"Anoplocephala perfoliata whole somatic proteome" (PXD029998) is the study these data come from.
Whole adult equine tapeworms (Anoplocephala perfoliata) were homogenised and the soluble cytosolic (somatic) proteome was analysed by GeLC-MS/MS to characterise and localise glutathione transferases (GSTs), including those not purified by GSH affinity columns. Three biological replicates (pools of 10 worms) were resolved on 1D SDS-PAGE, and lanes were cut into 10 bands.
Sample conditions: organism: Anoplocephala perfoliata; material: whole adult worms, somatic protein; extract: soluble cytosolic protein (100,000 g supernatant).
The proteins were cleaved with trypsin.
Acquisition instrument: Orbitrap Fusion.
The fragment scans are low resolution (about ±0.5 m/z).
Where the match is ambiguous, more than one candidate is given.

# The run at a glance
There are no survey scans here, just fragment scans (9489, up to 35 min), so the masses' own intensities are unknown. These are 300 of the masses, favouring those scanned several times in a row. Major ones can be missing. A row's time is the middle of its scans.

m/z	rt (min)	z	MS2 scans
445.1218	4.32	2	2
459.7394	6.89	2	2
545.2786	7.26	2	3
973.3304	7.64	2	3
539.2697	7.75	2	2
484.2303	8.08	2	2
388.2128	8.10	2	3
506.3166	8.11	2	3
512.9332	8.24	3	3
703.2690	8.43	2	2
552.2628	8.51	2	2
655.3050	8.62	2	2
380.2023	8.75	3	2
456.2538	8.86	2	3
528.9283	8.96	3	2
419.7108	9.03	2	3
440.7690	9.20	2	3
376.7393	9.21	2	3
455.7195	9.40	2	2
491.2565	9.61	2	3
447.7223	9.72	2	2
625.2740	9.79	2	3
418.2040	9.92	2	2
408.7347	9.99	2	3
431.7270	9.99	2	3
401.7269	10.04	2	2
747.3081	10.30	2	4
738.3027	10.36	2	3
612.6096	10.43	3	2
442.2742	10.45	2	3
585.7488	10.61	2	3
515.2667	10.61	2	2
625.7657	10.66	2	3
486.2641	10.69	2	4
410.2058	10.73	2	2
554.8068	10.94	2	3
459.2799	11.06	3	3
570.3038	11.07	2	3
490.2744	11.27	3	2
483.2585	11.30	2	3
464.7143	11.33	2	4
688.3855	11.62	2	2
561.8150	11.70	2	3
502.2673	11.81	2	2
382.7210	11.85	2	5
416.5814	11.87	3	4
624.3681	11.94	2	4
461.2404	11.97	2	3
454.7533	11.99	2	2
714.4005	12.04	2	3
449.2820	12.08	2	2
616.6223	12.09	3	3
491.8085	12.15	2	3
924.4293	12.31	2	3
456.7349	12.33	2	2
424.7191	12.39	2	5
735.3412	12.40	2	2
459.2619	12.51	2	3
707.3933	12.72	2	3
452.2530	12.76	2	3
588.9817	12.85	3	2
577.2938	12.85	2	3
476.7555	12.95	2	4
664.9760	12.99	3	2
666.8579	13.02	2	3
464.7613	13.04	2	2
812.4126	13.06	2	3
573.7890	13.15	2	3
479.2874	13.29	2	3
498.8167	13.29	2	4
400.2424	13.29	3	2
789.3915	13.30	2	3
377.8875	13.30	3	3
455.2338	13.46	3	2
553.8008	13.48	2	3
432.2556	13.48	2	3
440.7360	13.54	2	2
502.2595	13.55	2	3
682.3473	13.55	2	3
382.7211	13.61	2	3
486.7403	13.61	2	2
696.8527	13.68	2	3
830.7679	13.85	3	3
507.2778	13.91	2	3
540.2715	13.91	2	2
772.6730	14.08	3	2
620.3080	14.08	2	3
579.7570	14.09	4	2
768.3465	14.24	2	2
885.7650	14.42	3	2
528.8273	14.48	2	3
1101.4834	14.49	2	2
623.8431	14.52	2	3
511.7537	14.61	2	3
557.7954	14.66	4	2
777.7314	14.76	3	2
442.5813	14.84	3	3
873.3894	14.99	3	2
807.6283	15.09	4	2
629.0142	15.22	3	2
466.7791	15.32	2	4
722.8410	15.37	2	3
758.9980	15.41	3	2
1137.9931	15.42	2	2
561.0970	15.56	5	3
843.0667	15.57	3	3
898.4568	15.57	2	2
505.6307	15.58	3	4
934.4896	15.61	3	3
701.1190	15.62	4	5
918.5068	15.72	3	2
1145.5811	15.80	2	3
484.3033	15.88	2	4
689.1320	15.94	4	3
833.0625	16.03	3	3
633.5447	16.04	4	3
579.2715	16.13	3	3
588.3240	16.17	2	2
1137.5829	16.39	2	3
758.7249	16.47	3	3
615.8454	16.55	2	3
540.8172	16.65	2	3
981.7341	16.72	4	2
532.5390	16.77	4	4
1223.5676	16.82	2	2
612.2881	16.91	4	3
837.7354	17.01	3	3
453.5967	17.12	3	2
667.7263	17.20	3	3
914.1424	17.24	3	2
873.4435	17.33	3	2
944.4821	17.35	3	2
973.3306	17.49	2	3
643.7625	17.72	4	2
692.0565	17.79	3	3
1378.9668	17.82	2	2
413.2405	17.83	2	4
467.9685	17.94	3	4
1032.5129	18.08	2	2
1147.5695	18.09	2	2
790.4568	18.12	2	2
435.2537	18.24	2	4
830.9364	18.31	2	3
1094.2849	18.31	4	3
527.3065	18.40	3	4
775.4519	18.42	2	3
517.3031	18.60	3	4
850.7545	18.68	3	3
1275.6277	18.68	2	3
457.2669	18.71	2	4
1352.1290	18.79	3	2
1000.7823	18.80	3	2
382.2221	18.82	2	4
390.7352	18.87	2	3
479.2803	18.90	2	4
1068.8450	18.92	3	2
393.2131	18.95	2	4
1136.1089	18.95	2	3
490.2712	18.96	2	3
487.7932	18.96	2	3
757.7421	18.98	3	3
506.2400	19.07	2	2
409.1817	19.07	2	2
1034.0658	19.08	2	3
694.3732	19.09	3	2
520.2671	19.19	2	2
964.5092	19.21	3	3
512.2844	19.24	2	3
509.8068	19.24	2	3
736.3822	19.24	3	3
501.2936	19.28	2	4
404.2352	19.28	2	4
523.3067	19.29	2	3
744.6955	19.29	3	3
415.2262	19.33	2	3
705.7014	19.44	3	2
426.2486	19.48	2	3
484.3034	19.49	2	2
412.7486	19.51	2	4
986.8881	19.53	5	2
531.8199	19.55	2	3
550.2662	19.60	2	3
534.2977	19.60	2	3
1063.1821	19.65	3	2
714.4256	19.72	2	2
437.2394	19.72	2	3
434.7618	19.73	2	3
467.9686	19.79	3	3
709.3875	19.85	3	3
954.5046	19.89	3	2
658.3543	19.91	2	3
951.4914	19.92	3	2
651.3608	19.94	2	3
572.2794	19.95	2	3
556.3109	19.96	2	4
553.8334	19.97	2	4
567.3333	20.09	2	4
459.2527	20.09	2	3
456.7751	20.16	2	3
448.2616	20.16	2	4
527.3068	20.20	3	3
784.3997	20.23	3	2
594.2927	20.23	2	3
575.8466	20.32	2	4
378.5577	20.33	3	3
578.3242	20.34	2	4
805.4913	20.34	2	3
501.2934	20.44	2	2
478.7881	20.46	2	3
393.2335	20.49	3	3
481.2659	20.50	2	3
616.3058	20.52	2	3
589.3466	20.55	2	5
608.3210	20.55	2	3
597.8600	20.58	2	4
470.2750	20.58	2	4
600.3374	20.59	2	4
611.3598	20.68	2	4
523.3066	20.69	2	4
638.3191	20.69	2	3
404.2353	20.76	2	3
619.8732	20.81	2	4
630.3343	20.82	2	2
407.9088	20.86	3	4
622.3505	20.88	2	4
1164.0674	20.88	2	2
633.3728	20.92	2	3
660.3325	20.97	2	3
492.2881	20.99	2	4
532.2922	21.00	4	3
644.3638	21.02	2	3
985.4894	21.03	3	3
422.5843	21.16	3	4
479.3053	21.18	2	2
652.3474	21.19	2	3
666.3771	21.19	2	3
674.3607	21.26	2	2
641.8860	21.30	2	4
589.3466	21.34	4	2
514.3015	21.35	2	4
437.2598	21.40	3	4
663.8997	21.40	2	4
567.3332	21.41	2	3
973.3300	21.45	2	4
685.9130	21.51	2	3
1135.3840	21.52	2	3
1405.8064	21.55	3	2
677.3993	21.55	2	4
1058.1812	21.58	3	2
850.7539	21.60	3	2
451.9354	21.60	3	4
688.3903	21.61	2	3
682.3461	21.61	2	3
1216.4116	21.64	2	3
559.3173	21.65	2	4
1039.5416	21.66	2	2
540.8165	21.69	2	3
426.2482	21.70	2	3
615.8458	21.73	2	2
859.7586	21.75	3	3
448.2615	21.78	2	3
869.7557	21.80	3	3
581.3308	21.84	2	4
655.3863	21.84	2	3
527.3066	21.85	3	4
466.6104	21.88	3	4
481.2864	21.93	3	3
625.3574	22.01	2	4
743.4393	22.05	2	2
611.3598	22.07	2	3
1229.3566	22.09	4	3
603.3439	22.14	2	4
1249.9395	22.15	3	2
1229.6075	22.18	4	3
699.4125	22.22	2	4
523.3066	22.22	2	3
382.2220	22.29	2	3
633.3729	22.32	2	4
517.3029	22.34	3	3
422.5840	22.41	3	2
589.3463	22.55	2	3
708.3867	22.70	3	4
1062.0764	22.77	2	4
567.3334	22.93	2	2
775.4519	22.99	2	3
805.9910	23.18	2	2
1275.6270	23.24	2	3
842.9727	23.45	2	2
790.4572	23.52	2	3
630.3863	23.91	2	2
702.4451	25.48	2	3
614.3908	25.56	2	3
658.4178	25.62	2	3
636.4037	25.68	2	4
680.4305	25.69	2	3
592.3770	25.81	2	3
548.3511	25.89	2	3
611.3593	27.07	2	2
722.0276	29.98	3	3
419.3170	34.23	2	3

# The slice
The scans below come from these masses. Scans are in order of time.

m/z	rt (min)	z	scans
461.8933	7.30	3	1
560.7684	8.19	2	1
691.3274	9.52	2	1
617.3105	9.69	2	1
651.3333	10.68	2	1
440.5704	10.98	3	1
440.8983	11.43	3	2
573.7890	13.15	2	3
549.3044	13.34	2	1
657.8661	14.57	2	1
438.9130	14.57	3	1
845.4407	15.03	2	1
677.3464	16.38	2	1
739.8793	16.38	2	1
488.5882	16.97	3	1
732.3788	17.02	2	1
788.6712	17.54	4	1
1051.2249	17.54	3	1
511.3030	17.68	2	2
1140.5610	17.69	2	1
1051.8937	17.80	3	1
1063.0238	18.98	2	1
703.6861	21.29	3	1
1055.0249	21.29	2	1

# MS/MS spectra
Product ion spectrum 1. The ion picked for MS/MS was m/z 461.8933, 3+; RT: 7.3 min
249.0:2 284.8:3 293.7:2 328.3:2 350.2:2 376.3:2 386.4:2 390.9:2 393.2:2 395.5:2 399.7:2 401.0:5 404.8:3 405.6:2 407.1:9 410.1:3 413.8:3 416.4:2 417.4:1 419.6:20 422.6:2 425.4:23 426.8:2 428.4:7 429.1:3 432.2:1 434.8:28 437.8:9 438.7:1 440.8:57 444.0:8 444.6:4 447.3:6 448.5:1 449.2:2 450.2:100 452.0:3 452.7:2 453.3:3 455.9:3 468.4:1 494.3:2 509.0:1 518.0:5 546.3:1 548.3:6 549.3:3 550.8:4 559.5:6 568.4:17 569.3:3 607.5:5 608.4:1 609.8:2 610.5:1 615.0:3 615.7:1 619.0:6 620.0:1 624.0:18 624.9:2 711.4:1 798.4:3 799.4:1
Peak labels: y3 = 376.3, y4 = 447.3, y5 = 548.3, y7 = 798.4, y7++ = 399.7, y9++ = 518.0, y10++ = 568.4, b2 = 249.0, y11-H2O+++ = 407.1, y4 isotope = 448.5, y5 isotope = 549.3, y7 isotope = 799.4
Candidate: M(+15.99)TTVHSYTATQK
Assignment confidence: 99%
Alternatives: none in contention

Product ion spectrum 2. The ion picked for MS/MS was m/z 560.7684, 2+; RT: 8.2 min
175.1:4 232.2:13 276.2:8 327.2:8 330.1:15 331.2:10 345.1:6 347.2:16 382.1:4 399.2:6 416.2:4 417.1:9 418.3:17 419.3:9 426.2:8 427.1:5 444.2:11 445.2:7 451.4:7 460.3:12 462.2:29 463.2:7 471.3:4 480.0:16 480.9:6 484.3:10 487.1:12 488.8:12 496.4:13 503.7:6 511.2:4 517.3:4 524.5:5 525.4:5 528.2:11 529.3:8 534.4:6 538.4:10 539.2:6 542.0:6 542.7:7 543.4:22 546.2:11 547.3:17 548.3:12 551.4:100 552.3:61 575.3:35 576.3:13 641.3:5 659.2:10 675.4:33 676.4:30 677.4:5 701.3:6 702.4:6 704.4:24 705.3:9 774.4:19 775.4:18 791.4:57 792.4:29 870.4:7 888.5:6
Peak labels: y1 = 175.1, y2 = 276.2, y3 = 347.2, y4 = 462.2, y5 = 575.3, y6 = 704.4, y7 = 791.4, y8++ = 460.3, y9++ = 488.8, y10++ = 517.3, b4 = 330.1, b5 = 417.1, b6 = 546.2, b7 = 659.2, b8 = 774.4, y4-H2O = 444.2, b5-H2O = 399.2, b6-H2O = 528.2, b7-H2O = 641.3, parent-H2O++ = 551.4, y4 isotope = 463.2, y5 isotope = 576.3, y6 isotope = 705.3, y7 isotope = 792.4
Candidate: SGGQSELDATR
Assignment confidence: 99%
Alternatives: none in contention

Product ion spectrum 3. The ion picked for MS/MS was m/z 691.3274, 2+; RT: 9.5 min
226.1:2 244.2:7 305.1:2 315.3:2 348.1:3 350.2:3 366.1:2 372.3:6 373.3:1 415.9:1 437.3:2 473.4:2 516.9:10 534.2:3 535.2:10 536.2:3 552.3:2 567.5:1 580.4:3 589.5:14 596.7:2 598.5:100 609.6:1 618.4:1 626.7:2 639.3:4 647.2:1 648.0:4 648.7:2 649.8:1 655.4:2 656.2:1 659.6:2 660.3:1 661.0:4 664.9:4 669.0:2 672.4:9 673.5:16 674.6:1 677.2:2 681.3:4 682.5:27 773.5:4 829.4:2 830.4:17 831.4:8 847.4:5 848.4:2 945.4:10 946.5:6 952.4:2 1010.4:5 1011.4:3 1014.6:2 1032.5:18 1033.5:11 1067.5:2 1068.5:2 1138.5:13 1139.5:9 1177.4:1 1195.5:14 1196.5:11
Peak labels: y2 = 244.2, y3 = 315.3, y4 = 372.3, y5 = 535.2, y6 = 672.4, y9 = 945.4, y9++ = 473.4, y10 = 1032.5, y10++ = 516.9, y11 = 1195.5, y11++ = 598.5, y12++ = 648.0, b3 = 350.2, b8 = 847.4, b9 = 1010.4, b10 = 1067.5, b10++ = 534.2, b11 = 1138.5, y6-NH3 = 655.4, y11-H2O++ = 589.5, b8-H2O = 829.4, parent-H2O++ = 682.5, y4 isotope = 373.3, y5 isotope = 536.2, b8 isotope = 848.4, y9 isotope = 946.5, b9 isotope = 1011.4, y10 isotope = 1033.5, b10 isotope = 1068.5, b11 isotope = 1139.5, y11 isotope = 1196.5
Candidate: SVYSTGDHYGAPK
Assignment confidence: 99%
Alternatives: none in contention

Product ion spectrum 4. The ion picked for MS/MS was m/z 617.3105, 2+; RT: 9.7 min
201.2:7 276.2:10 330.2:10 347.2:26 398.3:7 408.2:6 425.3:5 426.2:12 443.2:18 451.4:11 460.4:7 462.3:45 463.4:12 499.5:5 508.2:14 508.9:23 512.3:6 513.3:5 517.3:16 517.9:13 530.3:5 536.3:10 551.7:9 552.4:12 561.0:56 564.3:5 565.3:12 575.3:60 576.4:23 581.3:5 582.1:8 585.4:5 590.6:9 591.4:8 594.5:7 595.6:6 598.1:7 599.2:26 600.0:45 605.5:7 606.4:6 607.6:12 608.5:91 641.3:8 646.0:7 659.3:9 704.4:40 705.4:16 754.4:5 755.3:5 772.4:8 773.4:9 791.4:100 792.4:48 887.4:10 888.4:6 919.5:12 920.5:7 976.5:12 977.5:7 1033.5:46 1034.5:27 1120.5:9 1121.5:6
Against scan 2, the neutral mass is about 113.08 Da heavier. Recurring here: that scan's y2, y3, y4, y5, y6, y7, y8++ and y10++. Shifted by that mass: that scan's b4 to 443.2 (b5 here), b5 to 530.3 (b6 here), b6 to 659.3 (b7 here), b7 to 772.4 (b8 here), b8 to 887.4 (b9 here).
Peak labels: y2 = 276.2, y3 = 347.2, y4 = 462.3, y5 = 575.3, y6 = 704.4, y7 = 791.4, y8 = 919.5, y8++ = 460.4, y9 = 976.5, y10 = 1033.5, y10++ = 517.3, y11 = 1120.5, y11++ = 561.0, b2 = 201.2, b5 = 443.2, b6 = 530.3, b7 = 659.3, b8 = 772.4, b9 = 887.4, y3-NH3 = 330.2, y7-H2O = 773.4, y8-H2O++ = 451.4, b5-H2O = 425.3, b5-NH3 = 426.2, b6-H2O = 512.3, b7-H2O = 641.3, b8-H2O = 754.4, parent-H2O++ = 608.5, y4 isotope = 463.4, y5 isotope = 576.4, y6 isotope = 705.4, y7 isotope = 792.4, b9 isotope = 888.4, y8 isotope = 920.5, y9 isotope = 977.5, y10 isotope = 1034.5, y11 isotope = 1121.5
Candidate: LSGGQSELDATR
Assignment confidence: 99%
Alternatives: none in contention

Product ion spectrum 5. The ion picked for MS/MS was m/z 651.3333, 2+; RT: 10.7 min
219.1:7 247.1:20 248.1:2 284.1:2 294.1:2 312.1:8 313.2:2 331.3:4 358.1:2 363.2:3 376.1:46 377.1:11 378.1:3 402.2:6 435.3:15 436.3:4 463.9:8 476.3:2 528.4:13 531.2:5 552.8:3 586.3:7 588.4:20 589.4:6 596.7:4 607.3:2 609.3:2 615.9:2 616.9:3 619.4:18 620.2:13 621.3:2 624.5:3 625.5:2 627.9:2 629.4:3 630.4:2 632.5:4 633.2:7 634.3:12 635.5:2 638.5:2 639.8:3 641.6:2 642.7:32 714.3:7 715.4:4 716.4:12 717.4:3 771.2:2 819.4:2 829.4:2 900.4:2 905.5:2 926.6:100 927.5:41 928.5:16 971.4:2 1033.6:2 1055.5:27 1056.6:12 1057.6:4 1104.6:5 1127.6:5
Peak labels: y3 = 331.3, y4 = 402.2, y5 = 531.2, y6 = 588.4, y7 = 716.4, y9 = 926.6, y9++ = 463.9, y10 = 1055.5, y10++ = 528.4, b2 = 247.1, b3 = 376.1, b5 = 586.3, b6 = 714.3, b8 = 900.4, b9 = 971.4, b11 = 1127.6, b3-H2O = 358.1, a2 = 219.1, parent-H2O++ = 642.7, b3 isotope = 377.1, y6 isotope = 589.4, b6 isotope = 715.4, y7 isotope = 717.4, y9 isotope = 927.5, y10 isotope = 1056.6
Candidate: M(+15.99)VEPIQGEAGVR
Assignment confidence: 99%
Alternatives: none in contention

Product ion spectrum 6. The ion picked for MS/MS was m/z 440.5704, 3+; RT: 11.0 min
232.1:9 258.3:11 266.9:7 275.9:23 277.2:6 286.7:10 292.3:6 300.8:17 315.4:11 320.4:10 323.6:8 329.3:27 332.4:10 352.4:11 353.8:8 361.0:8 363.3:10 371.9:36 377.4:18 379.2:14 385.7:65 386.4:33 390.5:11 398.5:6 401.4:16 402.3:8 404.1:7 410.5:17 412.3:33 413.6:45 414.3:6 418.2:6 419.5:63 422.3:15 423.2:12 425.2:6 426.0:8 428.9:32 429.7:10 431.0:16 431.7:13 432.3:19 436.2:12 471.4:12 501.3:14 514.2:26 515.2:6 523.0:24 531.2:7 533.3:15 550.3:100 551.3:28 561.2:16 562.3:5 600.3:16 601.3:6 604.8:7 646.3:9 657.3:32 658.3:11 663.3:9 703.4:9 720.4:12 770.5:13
Peak labels: y2 = 232.1, y3 = 379.2, y4 = 436.2, y5 = 550.3, y6 = 663.3, y6++ = 332.4, y7 = 720.4, y8++ = 410.5, y10++ = 523.0, b4 = 501.3, b5 = 600.3, b5++ = 300.8, b6 = 657.3, b6++ = 329.3, b7 = 770.5, b7++ = 385.7, b9++ = 471.4, y4-H2O = 418.2, y5 isotope = 551.3, b5 isotope = 601.3, b6 isotope = 658.3
Candidate: M(+15.99)KPQVGINGFGR
Assignment confidence: 98%
Alternatives: none in contention

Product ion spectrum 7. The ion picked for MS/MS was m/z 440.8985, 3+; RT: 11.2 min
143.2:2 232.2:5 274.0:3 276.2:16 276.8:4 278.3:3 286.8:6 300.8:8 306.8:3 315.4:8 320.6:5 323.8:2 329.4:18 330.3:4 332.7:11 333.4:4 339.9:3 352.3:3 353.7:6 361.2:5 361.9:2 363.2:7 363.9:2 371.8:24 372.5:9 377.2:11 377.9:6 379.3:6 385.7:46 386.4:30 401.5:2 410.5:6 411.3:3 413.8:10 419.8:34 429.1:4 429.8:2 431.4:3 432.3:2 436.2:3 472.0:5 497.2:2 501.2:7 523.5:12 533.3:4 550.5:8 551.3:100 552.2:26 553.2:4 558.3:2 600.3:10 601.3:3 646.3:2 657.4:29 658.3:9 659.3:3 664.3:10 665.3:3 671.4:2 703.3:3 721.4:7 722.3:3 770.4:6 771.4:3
Compared with scan 6, the neutral mass is about 0.98 Da heavier. Shared peaks include scan 6's b6++, b7, b7++, y2, y3, y4, y6++ and y10++.
Peak labels: y2 = 232.2, y3 = 379.3, y4 = 436.2, y5 = 551.3, y6 = 664.3, y6++ = 332.7, y7 = 721.4, y10++ = 523.5, b2 = 276.2, b4 = 501.2, b5 = 600.3, b6 = 657.4, b6++ = 329.4, b7 = 770.4, b7++ = 385.7, y5-H2O = 533.3, b7-NH3++ or b7-H2O++ = 377.2, y5 isotope = 552.2, b5 isotope = 601.3, b6 isotope = 658.3, y6 isotope = 665.3, y7 isotope = 722.3, b7 isotope = 771.4
Candidate: M(+15.99)KPQVGIN(+0.98)GFGR
Assignment confidence: 98%
Alternatives: none in contention

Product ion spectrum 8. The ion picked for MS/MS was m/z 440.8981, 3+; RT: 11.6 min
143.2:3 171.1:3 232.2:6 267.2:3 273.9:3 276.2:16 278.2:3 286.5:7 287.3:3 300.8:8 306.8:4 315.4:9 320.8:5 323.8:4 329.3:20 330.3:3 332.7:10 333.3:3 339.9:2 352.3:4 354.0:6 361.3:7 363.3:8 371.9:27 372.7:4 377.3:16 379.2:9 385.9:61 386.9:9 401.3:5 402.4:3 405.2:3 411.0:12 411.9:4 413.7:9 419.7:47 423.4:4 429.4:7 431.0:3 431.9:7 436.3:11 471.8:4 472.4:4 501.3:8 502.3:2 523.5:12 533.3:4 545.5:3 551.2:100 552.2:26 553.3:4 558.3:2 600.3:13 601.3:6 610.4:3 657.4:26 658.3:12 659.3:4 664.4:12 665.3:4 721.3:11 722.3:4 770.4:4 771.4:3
Same precursor as scan 7 and at about the same time. Recurring here: that scan's y2, y3, y4, y5, y6, y6++, y7 and y10++.
Peak labels: y2 = 232.2, y3 = 379.2, y4 = 436.3, y5 = 551.2, y6 = 664.4, y6++ = 332.7, y7 = 721.3, y8++ = 411.0, y10++ = 523.5, b2 = 276.2, b4 = 501.3, b5 = 600.3, b6 = 657.4, b6++ = 329.3, b7 = 770.4, b7++ = 385.9, b9++ = 471.8, y5-H2O = 533.3, b4 isotope = 502.3, y5 isotope = 552.2, b5 isotope = 601.3, b6 isotope = 658.3, y6 isotope = 665.3, y7 isotope = 722.3, b7 isotope = 771.4
Candidate: M(+15.99)KPQVGIN(+0.98)GFGR
Assignment confidence: 98%
Alternatives: none in contention

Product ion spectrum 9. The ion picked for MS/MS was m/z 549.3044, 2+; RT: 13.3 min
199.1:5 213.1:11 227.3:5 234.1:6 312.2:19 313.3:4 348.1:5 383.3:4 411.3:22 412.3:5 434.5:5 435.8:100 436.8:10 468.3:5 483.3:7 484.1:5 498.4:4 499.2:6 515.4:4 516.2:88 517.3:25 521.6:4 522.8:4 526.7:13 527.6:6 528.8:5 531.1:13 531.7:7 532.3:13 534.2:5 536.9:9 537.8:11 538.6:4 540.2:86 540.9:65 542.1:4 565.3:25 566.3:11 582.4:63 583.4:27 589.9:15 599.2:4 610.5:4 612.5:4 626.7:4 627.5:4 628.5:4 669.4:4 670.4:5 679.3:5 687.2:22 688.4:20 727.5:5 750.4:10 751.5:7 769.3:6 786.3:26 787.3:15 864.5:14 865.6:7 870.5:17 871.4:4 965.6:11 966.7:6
Peak labels: y2 = 234.1, y3 = 348.1, y5 = 516.2, y7 = 687.2, y8 = 786.3, b2 = 213.1, b3 = 312.2, b4 = 411.3, b5 = 468.3, b6 = 582.4, b7 = 679.3, b8 = 750.4, b9 = 864.5, b10 = 965.6, y5-NH3 = 499.2, y7-NH3 = 670.4, y8-NH3 = 769.3, b6-NH3 = 565.3, a4 = 383.3, parent-H2O++ = 540.2, b4 isotope = 412.3, y5 isotope = 517.3, b6-NH3 isotope = 566.3, b6 isotope = 583.4, y8 isotope = 787.3, b9 isotope = 865.6, b10 isotope = 966.7
Candidate: VLVVGNPANTN
Assignment confidence: 99%
Alternatives: none in contention

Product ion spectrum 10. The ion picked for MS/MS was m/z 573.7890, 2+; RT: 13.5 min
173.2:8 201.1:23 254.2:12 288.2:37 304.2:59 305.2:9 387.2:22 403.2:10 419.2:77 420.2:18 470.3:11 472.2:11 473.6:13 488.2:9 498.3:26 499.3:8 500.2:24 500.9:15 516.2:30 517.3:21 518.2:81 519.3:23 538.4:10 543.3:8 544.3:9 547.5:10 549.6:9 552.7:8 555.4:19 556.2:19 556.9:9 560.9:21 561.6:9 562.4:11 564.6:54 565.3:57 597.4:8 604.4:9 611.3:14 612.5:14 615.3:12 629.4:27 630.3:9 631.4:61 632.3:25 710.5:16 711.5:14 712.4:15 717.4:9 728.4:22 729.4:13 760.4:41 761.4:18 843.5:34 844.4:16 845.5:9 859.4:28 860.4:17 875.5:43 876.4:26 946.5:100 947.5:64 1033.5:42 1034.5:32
Peak labels: y2 = 304.2, y3 = 419.2, y4 = 518.2, y5 = 631.4, y6 = 760.4, y7 = 875.5, y8 = 946.5, y9 = 1033.5, b2 = 201.1, b4 = 387.2, b5 = 516.2, b6 = 629.4, b7 = 728.4, b8 = 843.5, y4-H2O = 500.2, b3-H2O = 254.2, b5-H2O = 498.3, b6-H2O = 611.3, a2 = 173.2, parent-H2O++ = 565.3, y3 isotope = 420.2, y4 isotope = 519.3, b6 isotope = 630.3, y5 isotope = 632.3, b7 isotope = 729.4, y6 isotope = 761.4, b8 isotope = 844.4, y7 isotope = 876.4, y8 isotope = 947.5, y9 isotope = 1034.5
Candidate: LSADELVDER
Assignment confidence: 99%
Alternatives: none in contention

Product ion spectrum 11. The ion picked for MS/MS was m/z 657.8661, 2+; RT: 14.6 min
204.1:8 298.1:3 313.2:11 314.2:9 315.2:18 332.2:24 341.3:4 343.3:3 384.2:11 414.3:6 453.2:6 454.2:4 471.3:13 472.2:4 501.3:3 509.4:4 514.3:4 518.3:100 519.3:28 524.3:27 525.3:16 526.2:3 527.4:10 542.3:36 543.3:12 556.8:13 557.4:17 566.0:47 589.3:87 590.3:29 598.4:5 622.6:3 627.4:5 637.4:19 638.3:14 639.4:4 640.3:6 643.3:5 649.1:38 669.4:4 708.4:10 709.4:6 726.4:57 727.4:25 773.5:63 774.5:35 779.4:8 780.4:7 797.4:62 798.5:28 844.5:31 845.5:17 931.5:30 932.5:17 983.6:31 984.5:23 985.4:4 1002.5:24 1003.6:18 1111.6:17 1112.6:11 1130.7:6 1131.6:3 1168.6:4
Peak labels: y2 = 204.1, y3 = 332.2, y4 = 518.3, y5 = 589.3, y7 = 773.5, y8 = 844.5, y9 = 931.5, y10 = 1002.5, y11 = 1130.7, y11++ = 566.0, y12++ = 622.6, b3 = 313.2, b4 = 384.2, b5 = 471.3, b6 = 542.3, b8 = 726.4, b9 = 797.4, b10 = 983.6, b11 = 1111.6, b12 = 1168.6, y3-NH3 = 315.2, y4-NH3 = 501.3, y6-NH3 = 643.3, y11-H2O++ = 556.8, b5-H2O = 453.2, b6-H2O = 524.3, b7-H2O = 637.4, b8-H2O = 708.4, b9-H2O = 779.4, a6 = 514.3, a7 = 627.4, parent-H2O++ = 649.1, b5 isotope = 472.2, y4 isotope = 519.3, b6 isotope = 543.3, y5 isotope = 590.3, b8 isotope = 727.4, y7 isotope = 774.5, b9 isotope = 798.5, y8 isotope = 845.5, y9 isotope = 932.5, y10 isotope = 1003.6, y11 isotope = 1131.6
Candidate: ALQASAIAAWQGK
Assignment confidence: 99%
Alternatives: none in contention

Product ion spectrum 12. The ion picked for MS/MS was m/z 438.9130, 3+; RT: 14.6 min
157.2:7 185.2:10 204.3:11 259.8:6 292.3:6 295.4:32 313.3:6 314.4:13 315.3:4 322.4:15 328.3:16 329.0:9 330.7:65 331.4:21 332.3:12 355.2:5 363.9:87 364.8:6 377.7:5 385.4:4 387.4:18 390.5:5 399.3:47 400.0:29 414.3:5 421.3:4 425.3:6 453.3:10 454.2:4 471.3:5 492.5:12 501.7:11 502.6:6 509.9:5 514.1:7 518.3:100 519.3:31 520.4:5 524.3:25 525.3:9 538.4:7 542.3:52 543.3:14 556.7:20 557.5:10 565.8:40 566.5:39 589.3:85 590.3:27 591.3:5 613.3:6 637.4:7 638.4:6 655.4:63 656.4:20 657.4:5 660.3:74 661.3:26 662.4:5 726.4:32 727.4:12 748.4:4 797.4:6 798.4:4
The same neutral mass as scan 11, at another charge and at about the same time. The peaks in common include scan 11's b6, b8, b9, y2, y3, y4, y5 and y11++.
Peak labels: y2 = 204.3, y3 = 332.3, y4 = 518.3, y5 = 589.3, y5++ = 295.4, y6 = 660.3, y6++ = 330.7, y7++ = 387.4, y10++ = 501.7, y11++ = 565.8, b2 = 185.2, b3 = 313.3, b5 = 471.3, b6 = 542.3, b7 = 655.4, b7++ = 328.3, b8 = 726.4, b8++ = 363.9, b9 = 797.4, b9++ = 399.3, b10++ = 492.5, b5-H2O = 453.3, b6-H2O = 524.3, b7-H2O = 637.4, b11++ or y11-H2O++ = 556.7, y4 isotope = 519.3, b6-H2O isotope = 525.3, b6 isotope = 543.3, y5 isotope = 590.3, b7 isotope = 656.4, y6 isotope = 661.3, b8 isotope = 727.4, b9 isotope = 798.4
Candidate: ALQASAIAAWQGK
Assignment confidence: 99%
Alternatives: none in contention

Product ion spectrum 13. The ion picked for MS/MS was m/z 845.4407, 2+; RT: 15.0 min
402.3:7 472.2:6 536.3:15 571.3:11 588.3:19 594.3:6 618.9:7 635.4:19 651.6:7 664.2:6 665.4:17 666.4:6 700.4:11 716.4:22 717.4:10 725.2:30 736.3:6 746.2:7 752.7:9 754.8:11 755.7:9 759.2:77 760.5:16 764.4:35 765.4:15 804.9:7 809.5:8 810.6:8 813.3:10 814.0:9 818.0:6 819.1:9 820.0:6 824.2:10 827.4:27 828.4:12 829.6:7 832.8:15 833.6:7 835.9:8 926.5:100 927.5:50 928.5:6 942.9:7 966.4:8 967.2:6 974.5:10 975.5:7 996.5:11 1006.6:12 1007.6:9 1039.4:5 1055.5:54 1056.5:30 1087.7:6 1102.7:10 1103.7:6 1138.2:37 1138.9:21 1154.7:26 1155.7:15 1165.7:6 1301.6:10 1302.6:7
Compared with scan 5, the neutral mass is about 388.21 Da heavier. The peaks in common include that scan's y4, y6, y7, y9 and y10. Moved by the same mass: that scan's b2 to 635.4 (b6 here), b3 to 764.4 (b7 here), b5 to 974.5 (b9 here), b6 to 1102.7 (b10 here).
Peak labels: y4 = 402.3, y6 = 588.3, y7 = 716.4, y9 = 926.5, y10 = 1055.5, y11 = 1154.7, y12 = 1301.6, y12++ = 651.6, b5 = 536.3, b6 = 635.4, b7 = 764.4, b9 = 974.5, b10 = 1102.7, y6-NH3 = 571.3, a7 = 736.3, y7 isotope = 717.4, b7 isotope = 765.4, y9 isotope = 927.5, b9 isotope = 975.5, y10 isotope = 1056.5, b10 isotope = 1103.7, y11 isotope = 1155.7, y12 isotope = 1302.6
Candidate: VAAFM(+15.99)VEPIQGEAGVR
Assignment confidence: 99%
Alternatives: none in contention

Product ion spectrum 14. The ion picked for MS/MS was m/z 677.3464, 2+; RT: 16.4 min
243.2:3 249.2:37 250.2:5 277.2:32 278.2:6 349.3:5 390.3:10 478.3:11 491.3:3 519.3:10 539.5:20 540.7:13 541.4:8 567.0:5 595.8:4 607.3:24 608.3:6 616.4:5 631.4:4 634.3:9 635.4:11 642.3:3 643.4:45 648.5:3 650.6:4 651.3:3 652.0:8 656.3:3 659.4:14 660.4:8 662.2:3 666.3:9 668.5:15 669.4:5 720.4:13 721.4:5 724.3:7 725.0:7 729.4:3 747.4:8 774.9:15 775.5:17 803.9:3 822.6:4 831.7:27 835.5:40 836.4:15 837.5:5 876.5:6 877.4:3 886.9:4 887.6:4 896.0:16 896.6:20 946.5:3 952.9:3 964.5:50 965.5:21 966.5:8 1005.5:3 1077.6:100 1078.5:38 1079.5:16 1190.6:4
Peak labels: y3 = 349.3, y4 = 478.3, y5 = 607.3, y6 = 720.4, y7 = 835.5, y8 = 964.5, y9 = 1077.6, y9++ = 539.5, y10 = 1190.6, y10++ = 595.8, b2 = 277.2, b3 = 390.3, b4 = 519.3, b5 = 634.3, b6 = 747.4, b7 = 876.5, b8 = 1005.5, y8-H2O = 946.5, b5-H2O = 616.4, b6-H2O = 729.4, a2 = 249.2, a4 = 491.3, parent-H2O++ = 668.5, y5 isotope = 608.3, y6 isotope = 721.4, y7 isotope = 836.4, b7 isotope = 877.4, y8 isotope = 965.5, y9 isotope = 1078.5
Candidate: YLLEDIEETTK
Assignment confidence: 99%
Alternatives: none in contention

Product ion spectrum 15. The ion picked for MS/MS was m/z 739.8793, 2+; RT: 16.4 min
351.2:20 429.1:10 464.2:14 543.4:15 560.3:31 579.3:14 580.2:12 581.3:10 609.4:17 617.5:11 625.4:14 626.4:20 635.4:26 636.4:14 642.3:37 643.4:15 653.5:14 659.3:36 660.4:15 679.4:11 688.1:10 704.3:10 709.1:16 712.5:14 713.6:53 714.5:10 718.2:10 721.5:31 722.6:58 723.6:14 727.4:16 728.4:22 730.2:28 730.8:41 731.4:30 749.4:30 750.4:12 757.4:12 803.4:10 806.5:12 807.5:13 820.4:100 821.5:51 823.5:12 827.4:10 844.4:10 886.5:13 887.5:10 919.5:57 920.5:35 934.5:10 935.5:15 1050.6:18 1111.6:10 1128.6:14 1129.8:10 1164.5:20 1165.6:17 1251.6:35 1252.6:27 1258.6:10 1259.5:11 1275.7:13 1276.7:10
Peak labels: y3 = 351.2, y4 = 464.2, y6 = 635.4, y7 = 749.4, y8 = 820.4, y9 = 919.5, y10 = 1050.6, y11 = 1164.5, y12 = 1251.6, y12++ = 626.4, b4 = 429.1, b5 = 560.3, b6 = 659.3, b8 = 844.4, b11 = 1128.6, b12 = 1275.7, y8-NH3 = 803.4, b6-NH3 = 642.3, b8-NH3 = 827.4, b11-NH3 = 1111.6, b12-NH3 = 1258.6, parent-H2O++ = 730.8, y6 isotope = 636.4, b6-NH3 isotope = 643.4, b6 isotope = 660.4, y7 isotope = 750.4, y8 isotope = 821.5, y9 isotope = 920.5, b11 isotope = 1129.8, y11 isotope = 1165.6, y12 isotope = 1252.6, b12 isotope = 1276.7
Candidate: NLSNMVANGNLFGK
Assignment confidence: 99%
Alternatives: none in contention

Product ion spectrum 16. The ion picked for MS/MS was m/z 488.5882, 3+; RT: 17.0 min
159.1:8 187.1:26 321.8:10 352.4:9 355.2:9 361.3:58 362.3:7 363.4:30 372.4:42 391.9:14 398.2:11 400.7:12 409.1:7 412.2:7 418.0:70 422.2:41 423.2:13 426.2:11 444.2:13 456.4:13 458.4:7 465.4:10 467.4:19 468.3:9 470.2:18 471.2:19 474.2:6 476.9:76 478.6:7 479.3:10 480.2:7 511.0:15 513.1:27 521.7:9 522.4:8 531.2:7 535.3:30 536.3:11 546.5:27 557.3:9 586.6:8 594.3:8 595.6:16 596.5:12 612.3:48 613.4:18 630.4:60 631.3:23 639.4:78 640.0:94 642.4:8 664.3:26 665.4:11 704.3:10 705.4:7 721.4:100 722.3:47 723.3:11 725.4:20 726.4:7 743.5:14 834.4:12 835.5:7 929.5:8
Peak labels: y4 = 422.2, y5 = 535.3, y6 = 664.3, y7 = 721.4, y7++ = 361.3, y8 = 834.4, y8++ = 418.0, y9++ = 467.4, y10++ = 511.0, y11++ = 546.5, y13++ = 639.4, b2 = 187.1, b5 = 444.2, b6 = 531.2, b7 = 630.4, b8 = 743.5, b8++ = 372.4, b9++ = 400.7, b10 = 929.5, b10++ = 465.4, y7-H2O++ = 352.4, y9-H2O++ = 458.4, b4-H2O = 355.2, b5-H2O = 426.2, b7-H2O = 612.3, b8-H2O = 725.4, b8-H2O++ = 363.4, b9-H2O++ = 391.9, b10-H2O++ = 456.4, a2 = 159.1, y14++ or y7-NH3 = 704.3, y4 isotope = 423.2, y5 isotope = 536.3, b7-H2O isotope = 613.4, b7 isotope = 631.3, y6 isotope = 665.4, y7 isotope = 722.3, b8-H2O isotope = 726.4, y8 isotope = 835.5
Candidate: GESVASVIGELMGKS
Assignment confidence: 99%
Alternatives: none in contention

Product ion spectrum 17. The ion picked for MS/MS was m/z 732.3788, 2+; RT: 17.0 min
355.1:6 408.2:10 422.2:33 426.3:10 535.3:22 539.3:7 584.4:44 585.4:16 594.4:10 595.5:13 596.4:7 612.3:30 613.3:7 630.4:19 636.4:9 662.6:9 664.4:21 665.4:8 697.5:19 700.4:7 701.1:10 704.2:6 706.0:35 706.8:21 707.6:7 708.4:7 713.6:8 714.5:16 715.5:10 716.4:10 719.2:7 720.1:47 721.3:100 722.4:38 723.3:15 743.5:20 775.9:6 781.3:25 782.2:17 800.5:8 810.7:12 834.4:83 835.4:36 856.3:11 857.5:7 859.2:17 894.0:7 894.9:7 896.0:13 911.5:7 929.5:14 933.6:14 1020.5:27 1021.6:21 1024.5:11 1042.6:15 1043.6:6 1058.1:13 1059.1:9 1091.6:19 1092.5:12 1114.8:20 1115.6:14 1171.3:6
The same neutral mass as scan 16, in a different charge state and at about the same time. Recurring here: that scan's b7, b8, b10, y4, y5, y6, y7 and y8.
Peak labels: y4 = 422.2, y5 = 535.3, y6 = 664.4, y7 = 721.3, y8 = 834.4, y9 = 933.6, y10 = 1020.5, y11 = 1091.6, b7 = 630.4, b8 = 743.5, b9 = 800.5, b10 = 929.5, b11 = 1042.6, b4-H2O = 355.1, b5-H2O = 426.3, b7-H2O = 612.3, b10-H2O = 911.5, b11-H2O = 1024.5, y6 isotope = 665.4, y7 isotope = 722.4, y8 isotope = 835.4, y10 isotope = 1021.6, b11 isotope = 1043.6, y11 isotope = 1092.5
Candidate: GESVASVIGELMGKS
Assignment confidence: 99%
Alternatives: none in contention

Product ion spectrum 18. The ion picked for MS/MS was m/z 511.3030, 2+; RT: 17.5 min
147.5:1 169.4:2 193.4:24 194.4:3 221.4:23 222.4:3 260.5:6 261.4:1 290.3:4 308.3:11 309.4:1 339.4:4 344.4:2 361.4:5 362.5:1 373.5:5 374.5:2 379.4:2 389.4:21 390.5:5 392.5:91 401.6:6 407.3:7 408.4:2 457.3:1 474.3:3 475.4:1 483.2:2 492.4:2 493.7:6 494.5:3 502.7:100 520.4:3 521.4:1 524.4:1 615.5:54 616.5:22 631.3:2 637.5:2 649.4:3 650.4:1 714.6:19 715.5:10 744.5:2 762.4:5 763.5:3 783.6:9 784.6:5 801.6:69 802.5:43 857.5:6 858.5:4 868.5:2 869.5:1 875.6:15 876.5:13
Peak labels: y2 = 260.5, y3 = 373.5, y5 = 615.5, y6 = 714.6, y7 = 801.6, y7++ = 401.6, b2 = 221.4, b4 = 407.3, b5 = 520.4, b6 = 649.4, b7 = 762.4, b8 = 875.6, y7-H2O = 783.6, y7-H2O++ = 392.5, b3-H2O = 290.3, b4-H2O = 389.4, b8-H2O = 857.5, a2 = 193.4, b3 or y5++ = 308.3, parent-H2O++ = 502.7, y3 isotope = 374.5, b4-H2O isotope = 390.5, b4 isotope = 408.4, b5 isotope = 521.4, y5 isotope = 616.5, b6 isotope = 650.4, y6 isotope = 715.5, y7 isotope = 802.5, b8-H2O isotope = 858.5
Candidate: GYSVIELIK
Assignment confidence: 99%
Alternatives: none in contention

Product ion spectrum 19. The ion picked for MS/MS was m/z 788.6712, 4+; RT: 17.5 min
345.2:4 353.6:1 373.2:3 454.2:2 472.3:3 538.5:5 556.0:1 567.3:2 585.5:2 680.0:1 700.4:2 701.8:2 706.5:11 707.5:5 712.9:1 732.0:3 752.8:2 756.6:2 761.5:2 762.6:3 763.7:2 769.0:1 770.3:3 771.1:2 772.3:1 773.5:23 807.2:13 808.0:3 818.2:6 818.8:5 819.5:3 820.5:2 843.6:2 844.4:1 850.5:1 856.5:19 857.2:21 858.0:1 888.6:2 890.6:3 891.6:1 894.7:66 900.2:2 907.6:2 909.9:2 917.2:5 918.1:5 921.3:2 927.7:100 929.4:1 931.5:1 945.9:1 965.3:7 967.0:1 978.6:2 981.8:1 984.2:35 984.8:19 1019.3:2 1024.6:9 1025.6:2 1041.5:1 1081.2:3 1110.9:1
Peak labels: y6 = 706.5, y7 = 819.5, y8 = 890.6, y14++ = 807.2, y28+++ = 984.2, b4 = 373.2, b17++ = 818.8, b6-H2O = 567.3, b16-H2O++ = 761.5, y15++ or y24+++ = 856.5, y6 isotope = 707.5, y7 isotope = 820.5, y8 isotope = 891.6
Candidate: TTGIVLDSGDGVSHTVPIYEGYALPHAILR
Assignment confidence: 85%
Alternatives: TTGIVLDSGDGVTHSVPIYEGYALPHAILR (prob. 5%)
More than one sequence is compatible with the scan.

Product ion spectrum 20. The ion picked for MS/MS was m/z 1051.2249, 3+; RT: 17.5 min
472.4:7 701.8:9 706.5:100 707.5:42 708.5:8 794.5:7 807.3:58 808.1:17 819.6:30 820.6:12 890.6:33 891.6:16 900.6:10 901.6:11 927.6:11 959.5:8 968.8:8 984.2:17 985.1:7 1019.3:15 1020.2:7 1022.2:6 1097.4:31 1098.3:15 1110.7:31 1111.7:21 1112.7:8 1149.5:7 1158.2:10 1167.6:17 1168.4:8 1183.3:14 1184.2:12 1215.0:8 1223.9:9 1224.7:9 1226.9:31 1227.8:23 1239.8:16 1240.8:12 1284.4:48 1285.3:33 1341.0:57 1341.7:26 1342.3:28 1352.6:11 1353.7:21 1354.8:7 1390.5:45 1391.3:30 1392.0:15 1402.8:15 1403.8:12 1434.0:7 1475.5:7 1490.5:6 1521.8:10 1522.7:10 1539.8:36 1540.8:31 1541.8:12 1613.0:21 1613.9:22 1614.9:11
Same neutral mass as scan 19, in a different charge state and at about the same time. Shared peaks include scan 19's y6, y7, y8, y14++ and y28+++.
Peak labels: y6 = 706.5, y7 = 819.6, y8 = 890.6, y10 = 1110.7, y11 = 1239.8, y12 = 1402.8, y12++ = 701.8, y14 = 1613.0, y14++ = 807.3, y18++ = 1019.3, y20++ = 1097.4, y22++ = 1183.3, y23++ = 1226.9, y24++ = 1284.4, y26++ = 1390.5, y26+++ = 927.6, y28++ = 1475.5, y28+++ = 984.2, b10 = 959.5, b16 = 1539.8, b24++ = 1223.9, b16-H2O = 1521.8, b23-H2O++ = 1158.2, y25++ or b26++ = 1341.0, y6 isotope = 707.5, y7 isotope = 820.6, y8 isotope = 891.6, y10 isotope = 1111.7, y11 isotope = 1240.8, y12 isotope = 1403.8, b16-H2O isotope = 1522.7, b16 isotope = 1540.8, y14 isotope = 1613.9
Candidate: TTGIVLDSGDGVSHTVPIYEGYALPHAILR
Assignment confidence: 75%
Alternatives: TTGIVLDSGDGVTHSVPIYEGYALPHAILR (prob. 15%)
More than one sequence is compatible with the scan.

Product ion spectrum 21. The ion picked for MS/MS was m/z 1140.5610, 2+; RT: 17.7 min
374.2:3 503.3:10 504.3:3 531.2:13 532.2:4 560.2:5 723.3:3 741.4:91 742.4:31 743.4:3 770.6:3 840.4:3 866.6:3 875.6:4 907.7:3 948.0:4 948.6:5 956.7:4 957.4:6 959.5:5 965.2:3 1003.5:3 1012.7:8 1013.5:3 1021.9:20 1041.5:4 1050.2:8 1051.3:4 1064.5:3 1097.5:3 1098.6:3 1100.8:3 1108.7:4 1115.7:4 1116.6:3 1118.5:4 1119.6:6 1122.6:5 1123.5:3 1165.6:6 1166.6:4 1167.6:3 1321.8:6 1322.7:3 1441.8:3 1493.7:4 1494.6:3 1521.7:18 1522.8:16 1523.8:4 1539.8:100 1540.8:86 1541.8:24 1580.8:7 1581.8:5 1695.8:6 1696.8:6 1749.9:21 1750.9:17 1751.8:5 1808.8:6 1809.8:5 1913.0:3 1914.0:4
Peak labels: y4 = 531.2, y6 = 741.4, y7 = 840.4, y9 = 1064.5, y10 = 1165.6, y12 = 1321.8, y14 = 1493.7, y15 = 1580.8, y16 = 1695.8, y17 = 1808.8, b10 = 959.5, b12 = 1115.7, b16 = 1539.8, b18 = 1749.9, b19 = 1913.0, b20++ = 1021.9, y6-H2O = 723.3, b12-H2O = 1097.5, b16-H2O = 1521.7, b20-H2O++ = 1012.7, y4 isotope = 532.2, y6 isotope = 742.4, b12 isotope = 1116.6, y10 isotope = 1166.6, y12 isotope = 1322.7, y14 isotope = 1494.6, b16-H2O isotope = 1522.8, b16 isotope = 1540.8, y15 isotope = 1581.8, y16 isotope = 1696.8, b18 isotope = 1750.9, y17 isotope = 1809.8, b19 isotope = 1914.0
Candidate: TTGIVLDSGDGVTHSVPIYEGY
Assignment confidence: 99%
Alternatives: none in contention

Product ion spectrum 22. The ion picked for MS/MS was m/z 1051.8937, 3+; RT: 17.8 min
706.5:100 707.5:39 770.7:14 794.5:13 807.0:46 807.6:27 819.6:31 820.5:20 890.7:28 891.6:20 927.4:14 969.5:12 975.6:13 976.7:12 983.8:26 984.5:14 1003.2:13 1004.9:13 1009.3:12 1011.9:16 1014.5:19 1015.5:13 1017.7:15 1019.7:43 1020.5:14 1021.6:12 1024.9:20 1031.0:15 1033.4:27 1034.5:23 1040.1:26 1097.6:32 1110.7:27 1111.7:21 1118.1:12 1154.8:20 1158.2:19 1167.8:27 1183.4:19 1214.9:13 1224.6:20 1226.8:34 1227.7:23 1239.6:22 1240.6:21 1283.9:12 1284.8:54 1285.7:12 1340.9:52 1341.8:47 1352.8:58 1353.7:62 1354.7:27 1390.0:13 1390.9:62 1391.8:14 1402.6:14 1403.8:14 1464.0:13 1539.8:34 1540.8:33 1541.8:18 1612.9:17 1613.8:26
Peak labels: y6 = 706.5, y7 = 819.6, y8 = 890.7, y10 = 1110.7, y11 = 1239.6, y14 = 1612.9, y14++ = 807.0, y17++ = 975.6, y21++ = 1154.8, y22++ = 1183.4, y23++ = 1226.8, b16 = 1539.8, b23-H2O++ = 1158.2, b24-H2O++ = 1214.9, y25++ or b26++ = 1340.9, y6 isotope = 707.5, y7 isotope = 820.5, y8 isotope = 891.6, y10 isotope = 1111.7, y11 isotope = 1240.6, b16 isotope = 1540.8
Candidate: TTGIVLDSGDGVSHTVPIYEGYALPHAILR selected as M+2
Assignment confidence: 75%
Alternatives: TTGIVLDSGDGVTHSVPIYEGYALPHAILR selected as M+2 (prob. 15%)
More than one sequence is compatible with the scan.

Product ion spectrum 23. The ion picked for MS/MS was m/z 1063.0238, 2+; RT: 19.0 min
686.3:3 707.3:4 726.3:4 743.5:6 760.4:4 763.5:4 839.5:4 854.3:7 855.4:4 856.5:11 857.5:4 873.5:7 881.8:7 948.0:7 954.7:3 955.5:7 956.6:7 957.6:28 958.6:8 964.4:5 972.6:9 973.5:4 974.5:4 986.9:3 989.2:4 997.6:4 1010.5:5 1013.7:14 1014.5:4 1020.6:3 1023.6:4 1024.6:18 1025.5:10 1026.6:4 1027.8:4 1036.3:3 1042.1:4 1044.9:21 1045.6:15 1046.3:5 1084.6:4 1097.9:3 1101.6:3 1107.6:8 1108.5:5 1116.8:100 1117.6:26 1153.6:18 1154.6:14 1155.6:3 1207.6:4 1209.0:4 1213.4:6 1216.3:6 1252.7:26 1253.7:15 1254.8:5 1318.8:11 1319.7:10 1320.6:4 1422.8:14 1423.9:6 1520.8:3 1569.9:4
Peak labels: y6 = 707.3, y7 = 854.3, y9 = 1024.6, y10 = 1153.6, y11 = 1252.7, y13 = 1422.8, y14 = 1569.9, y18++ = 1013.7, b7 = 760.4, b8 = 873.5, b9 = 972.6, b10 = 1101.6, b6-NH3 = 686.3, b7-NH3 = 743.5, b8-NH3 = 856.5, b9-H2O = 954.7, b10-NH3 = 1084.6, y7 isotope = 855.4, b8-NH3 isotope = 857.5, b9 isotope = 973.5, y9 isotope = 1025.5, y10 isotope = 1154.6, y11 isotope = 1253.7, y13 isotope = 1423.9
Candidate: VINDNFGIVEGLM(+15.99)TTVHSY
Assignment confidence: 98%
Alternatives: none in contention

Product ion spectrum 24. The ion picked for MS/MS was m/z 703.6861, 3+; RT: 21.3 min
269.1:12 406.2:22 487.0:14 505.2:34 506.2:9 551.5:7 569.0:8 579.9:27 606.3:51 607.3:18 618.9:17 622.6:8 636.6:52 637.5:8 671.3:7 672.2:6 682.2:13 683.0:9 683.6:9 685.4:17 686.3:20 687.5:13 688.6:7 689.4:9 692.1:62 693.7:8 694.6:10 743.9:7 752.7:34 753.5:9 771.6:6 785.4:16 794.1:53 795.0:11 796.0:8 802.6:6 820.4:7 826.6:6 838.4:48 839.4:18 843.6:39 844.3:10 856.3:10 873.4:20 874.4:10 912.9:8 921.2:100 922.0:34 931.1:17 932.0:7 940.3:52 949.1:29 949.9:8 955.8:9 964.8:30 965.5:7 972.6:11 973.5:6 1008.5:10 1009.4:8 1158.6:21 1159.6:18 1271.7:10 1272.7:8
Against scan 23, the neutral mass is about 16.00 Da lighter. Shared peaks include that scan's b8 and b9. Shifted by that mass: that scan's y7 to 838.4, y9 to 1008.5.
Peak labels: y2 = 269.1, y3 = 406.2, y4 = 505.2, y5 = 606.3, y7 = 838.4, y9 = 1008.5, y11++ = 618.9, y17++ = 949.1, b8 = 873.4, b9 = 972.6, b9++ = 487.0, b10++ = 551.5, b11 = 1158.6, b11++ = 579.9, b12 = 1271.7, b12++ = 636.6, b14++ = 752.7, b17++ = 921.2, b18++ = 964.8, y6-H2O = 689.4, y7-H2O = 820.4, b6-H2O = 685.4, b6-NH3 = 686.3, b15-H2O++ = 794.1, b16-H2O++ = 843.6, y4 isotope = 506.2, y5 isotope = 607.3, y7 isotope = 839.4, b8 isotope = 874.4, b9 isotope = 973.5, b11 isotope = 1159.6, b12 isotope = 1272.7
Candidate: VINDNFGIVEGLMTTVHSY
Assignment confidence: 99%
Alternatives: none in contention

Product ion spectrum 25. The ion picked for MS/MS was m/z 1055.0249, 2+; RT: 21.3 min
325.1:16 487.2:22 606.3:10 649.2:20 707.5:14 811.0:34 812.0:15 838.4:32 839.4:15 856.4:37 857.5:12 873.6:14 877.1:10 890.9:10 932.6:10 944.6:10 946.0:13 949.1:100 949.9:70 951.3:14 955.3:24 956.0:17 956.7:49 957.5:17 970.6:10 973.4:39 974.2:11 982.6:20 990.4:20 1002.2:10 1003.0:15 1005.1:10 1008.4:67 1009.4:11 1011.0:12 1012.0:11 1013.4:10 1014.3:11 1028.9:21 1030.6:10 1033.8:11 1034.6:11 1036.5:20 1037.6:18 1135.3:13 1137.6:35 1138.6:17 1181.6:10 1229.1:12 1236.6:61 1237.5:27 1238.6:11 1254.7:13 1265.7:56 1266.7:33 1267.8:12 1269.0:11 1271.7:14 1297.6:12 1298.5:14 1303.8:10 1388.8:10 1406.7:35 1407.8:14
The same neutral mass as scan 24, at another charge and at about the same time. The peaks in common include that scan's b12, y5, y7, y9 and y17++.
Peak labels: y5 = 606.3, y6 = 707.5, y7 = 838.4, y8 = 951.3, y9 = 1008.4, y10 = 1137.6, y11 = 1236.6, y13 = 1406.7, y17++ = 949.1, b12 = 1271.7, y4-H2O = 487.2, y9-H2O = 990.4, b8-NH3 = 856.4, b12-NH3 = 1254.7, y7 isotope = 839.4, b8-NH3 isotope = 857.5, y9 isotope = 1009.4, y10 isotope = 1138.6, y11 isotope = 1237.5, y13 isotope = 1407.8
Candidate: VINDNFGIVEGLMTTVHSY
Assignment confidence: 99%
Alternatives: none in contention

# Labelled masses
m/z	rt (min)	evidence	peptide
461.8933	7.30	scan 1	M(+15.99)TTVHSYTATQK
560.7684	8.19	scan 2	SGGQSELDATR
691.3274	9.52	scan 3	SVYSTGDHYGAPK
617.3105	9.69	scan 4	LSGGQSELDATR
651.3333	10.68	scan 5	M(+15.99)VEPIQGEAGVR
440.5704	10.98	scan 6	M(+15.99)KPQVGINGFGR
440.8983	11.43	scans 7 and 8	M(+15.99)KPQVGIN(+0.98)GFGR
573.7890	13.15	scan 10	LSADELVDER
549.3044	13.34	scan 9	VLVVGNPANTN
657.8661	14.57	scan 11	ALQASAIAAWQGK
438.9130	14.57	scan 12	ALQASAIAAWQGK
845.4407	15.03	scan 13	VAAFM(+15.99)VEPIQGEAGVR
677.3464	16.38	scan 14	YLLEDIEETTK
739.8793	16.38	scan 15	NLSNMVANGNLFGK
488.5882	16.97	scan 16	GESVASVIGELMGKS
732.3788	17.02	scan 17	GESVASVIGELMGKS
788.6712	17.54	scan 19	TTGIVLDSGDGVSHTVPIYEGYALPHAILR
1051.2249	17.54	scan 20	TTGIVLDSGDGVSHTVPIYEGYALPHAILR (uncertain)
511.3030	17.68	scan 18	GYSVIELIK
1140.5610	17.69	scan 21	TTGIVLDSGDGVTHSVPIYEGY
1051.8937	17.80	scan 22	TTGIVLDSGDGVSHTVPIYEGYALPHAILR selected as M+2 (uncertain)
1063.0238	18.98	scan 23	VINDNFGIVEGLM(+15.99)TTVHSY
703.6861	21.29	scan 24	VINDNFGIVEGLMTTVHSY
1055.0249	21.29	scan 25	VINDNFGIVEGLMTTVHSY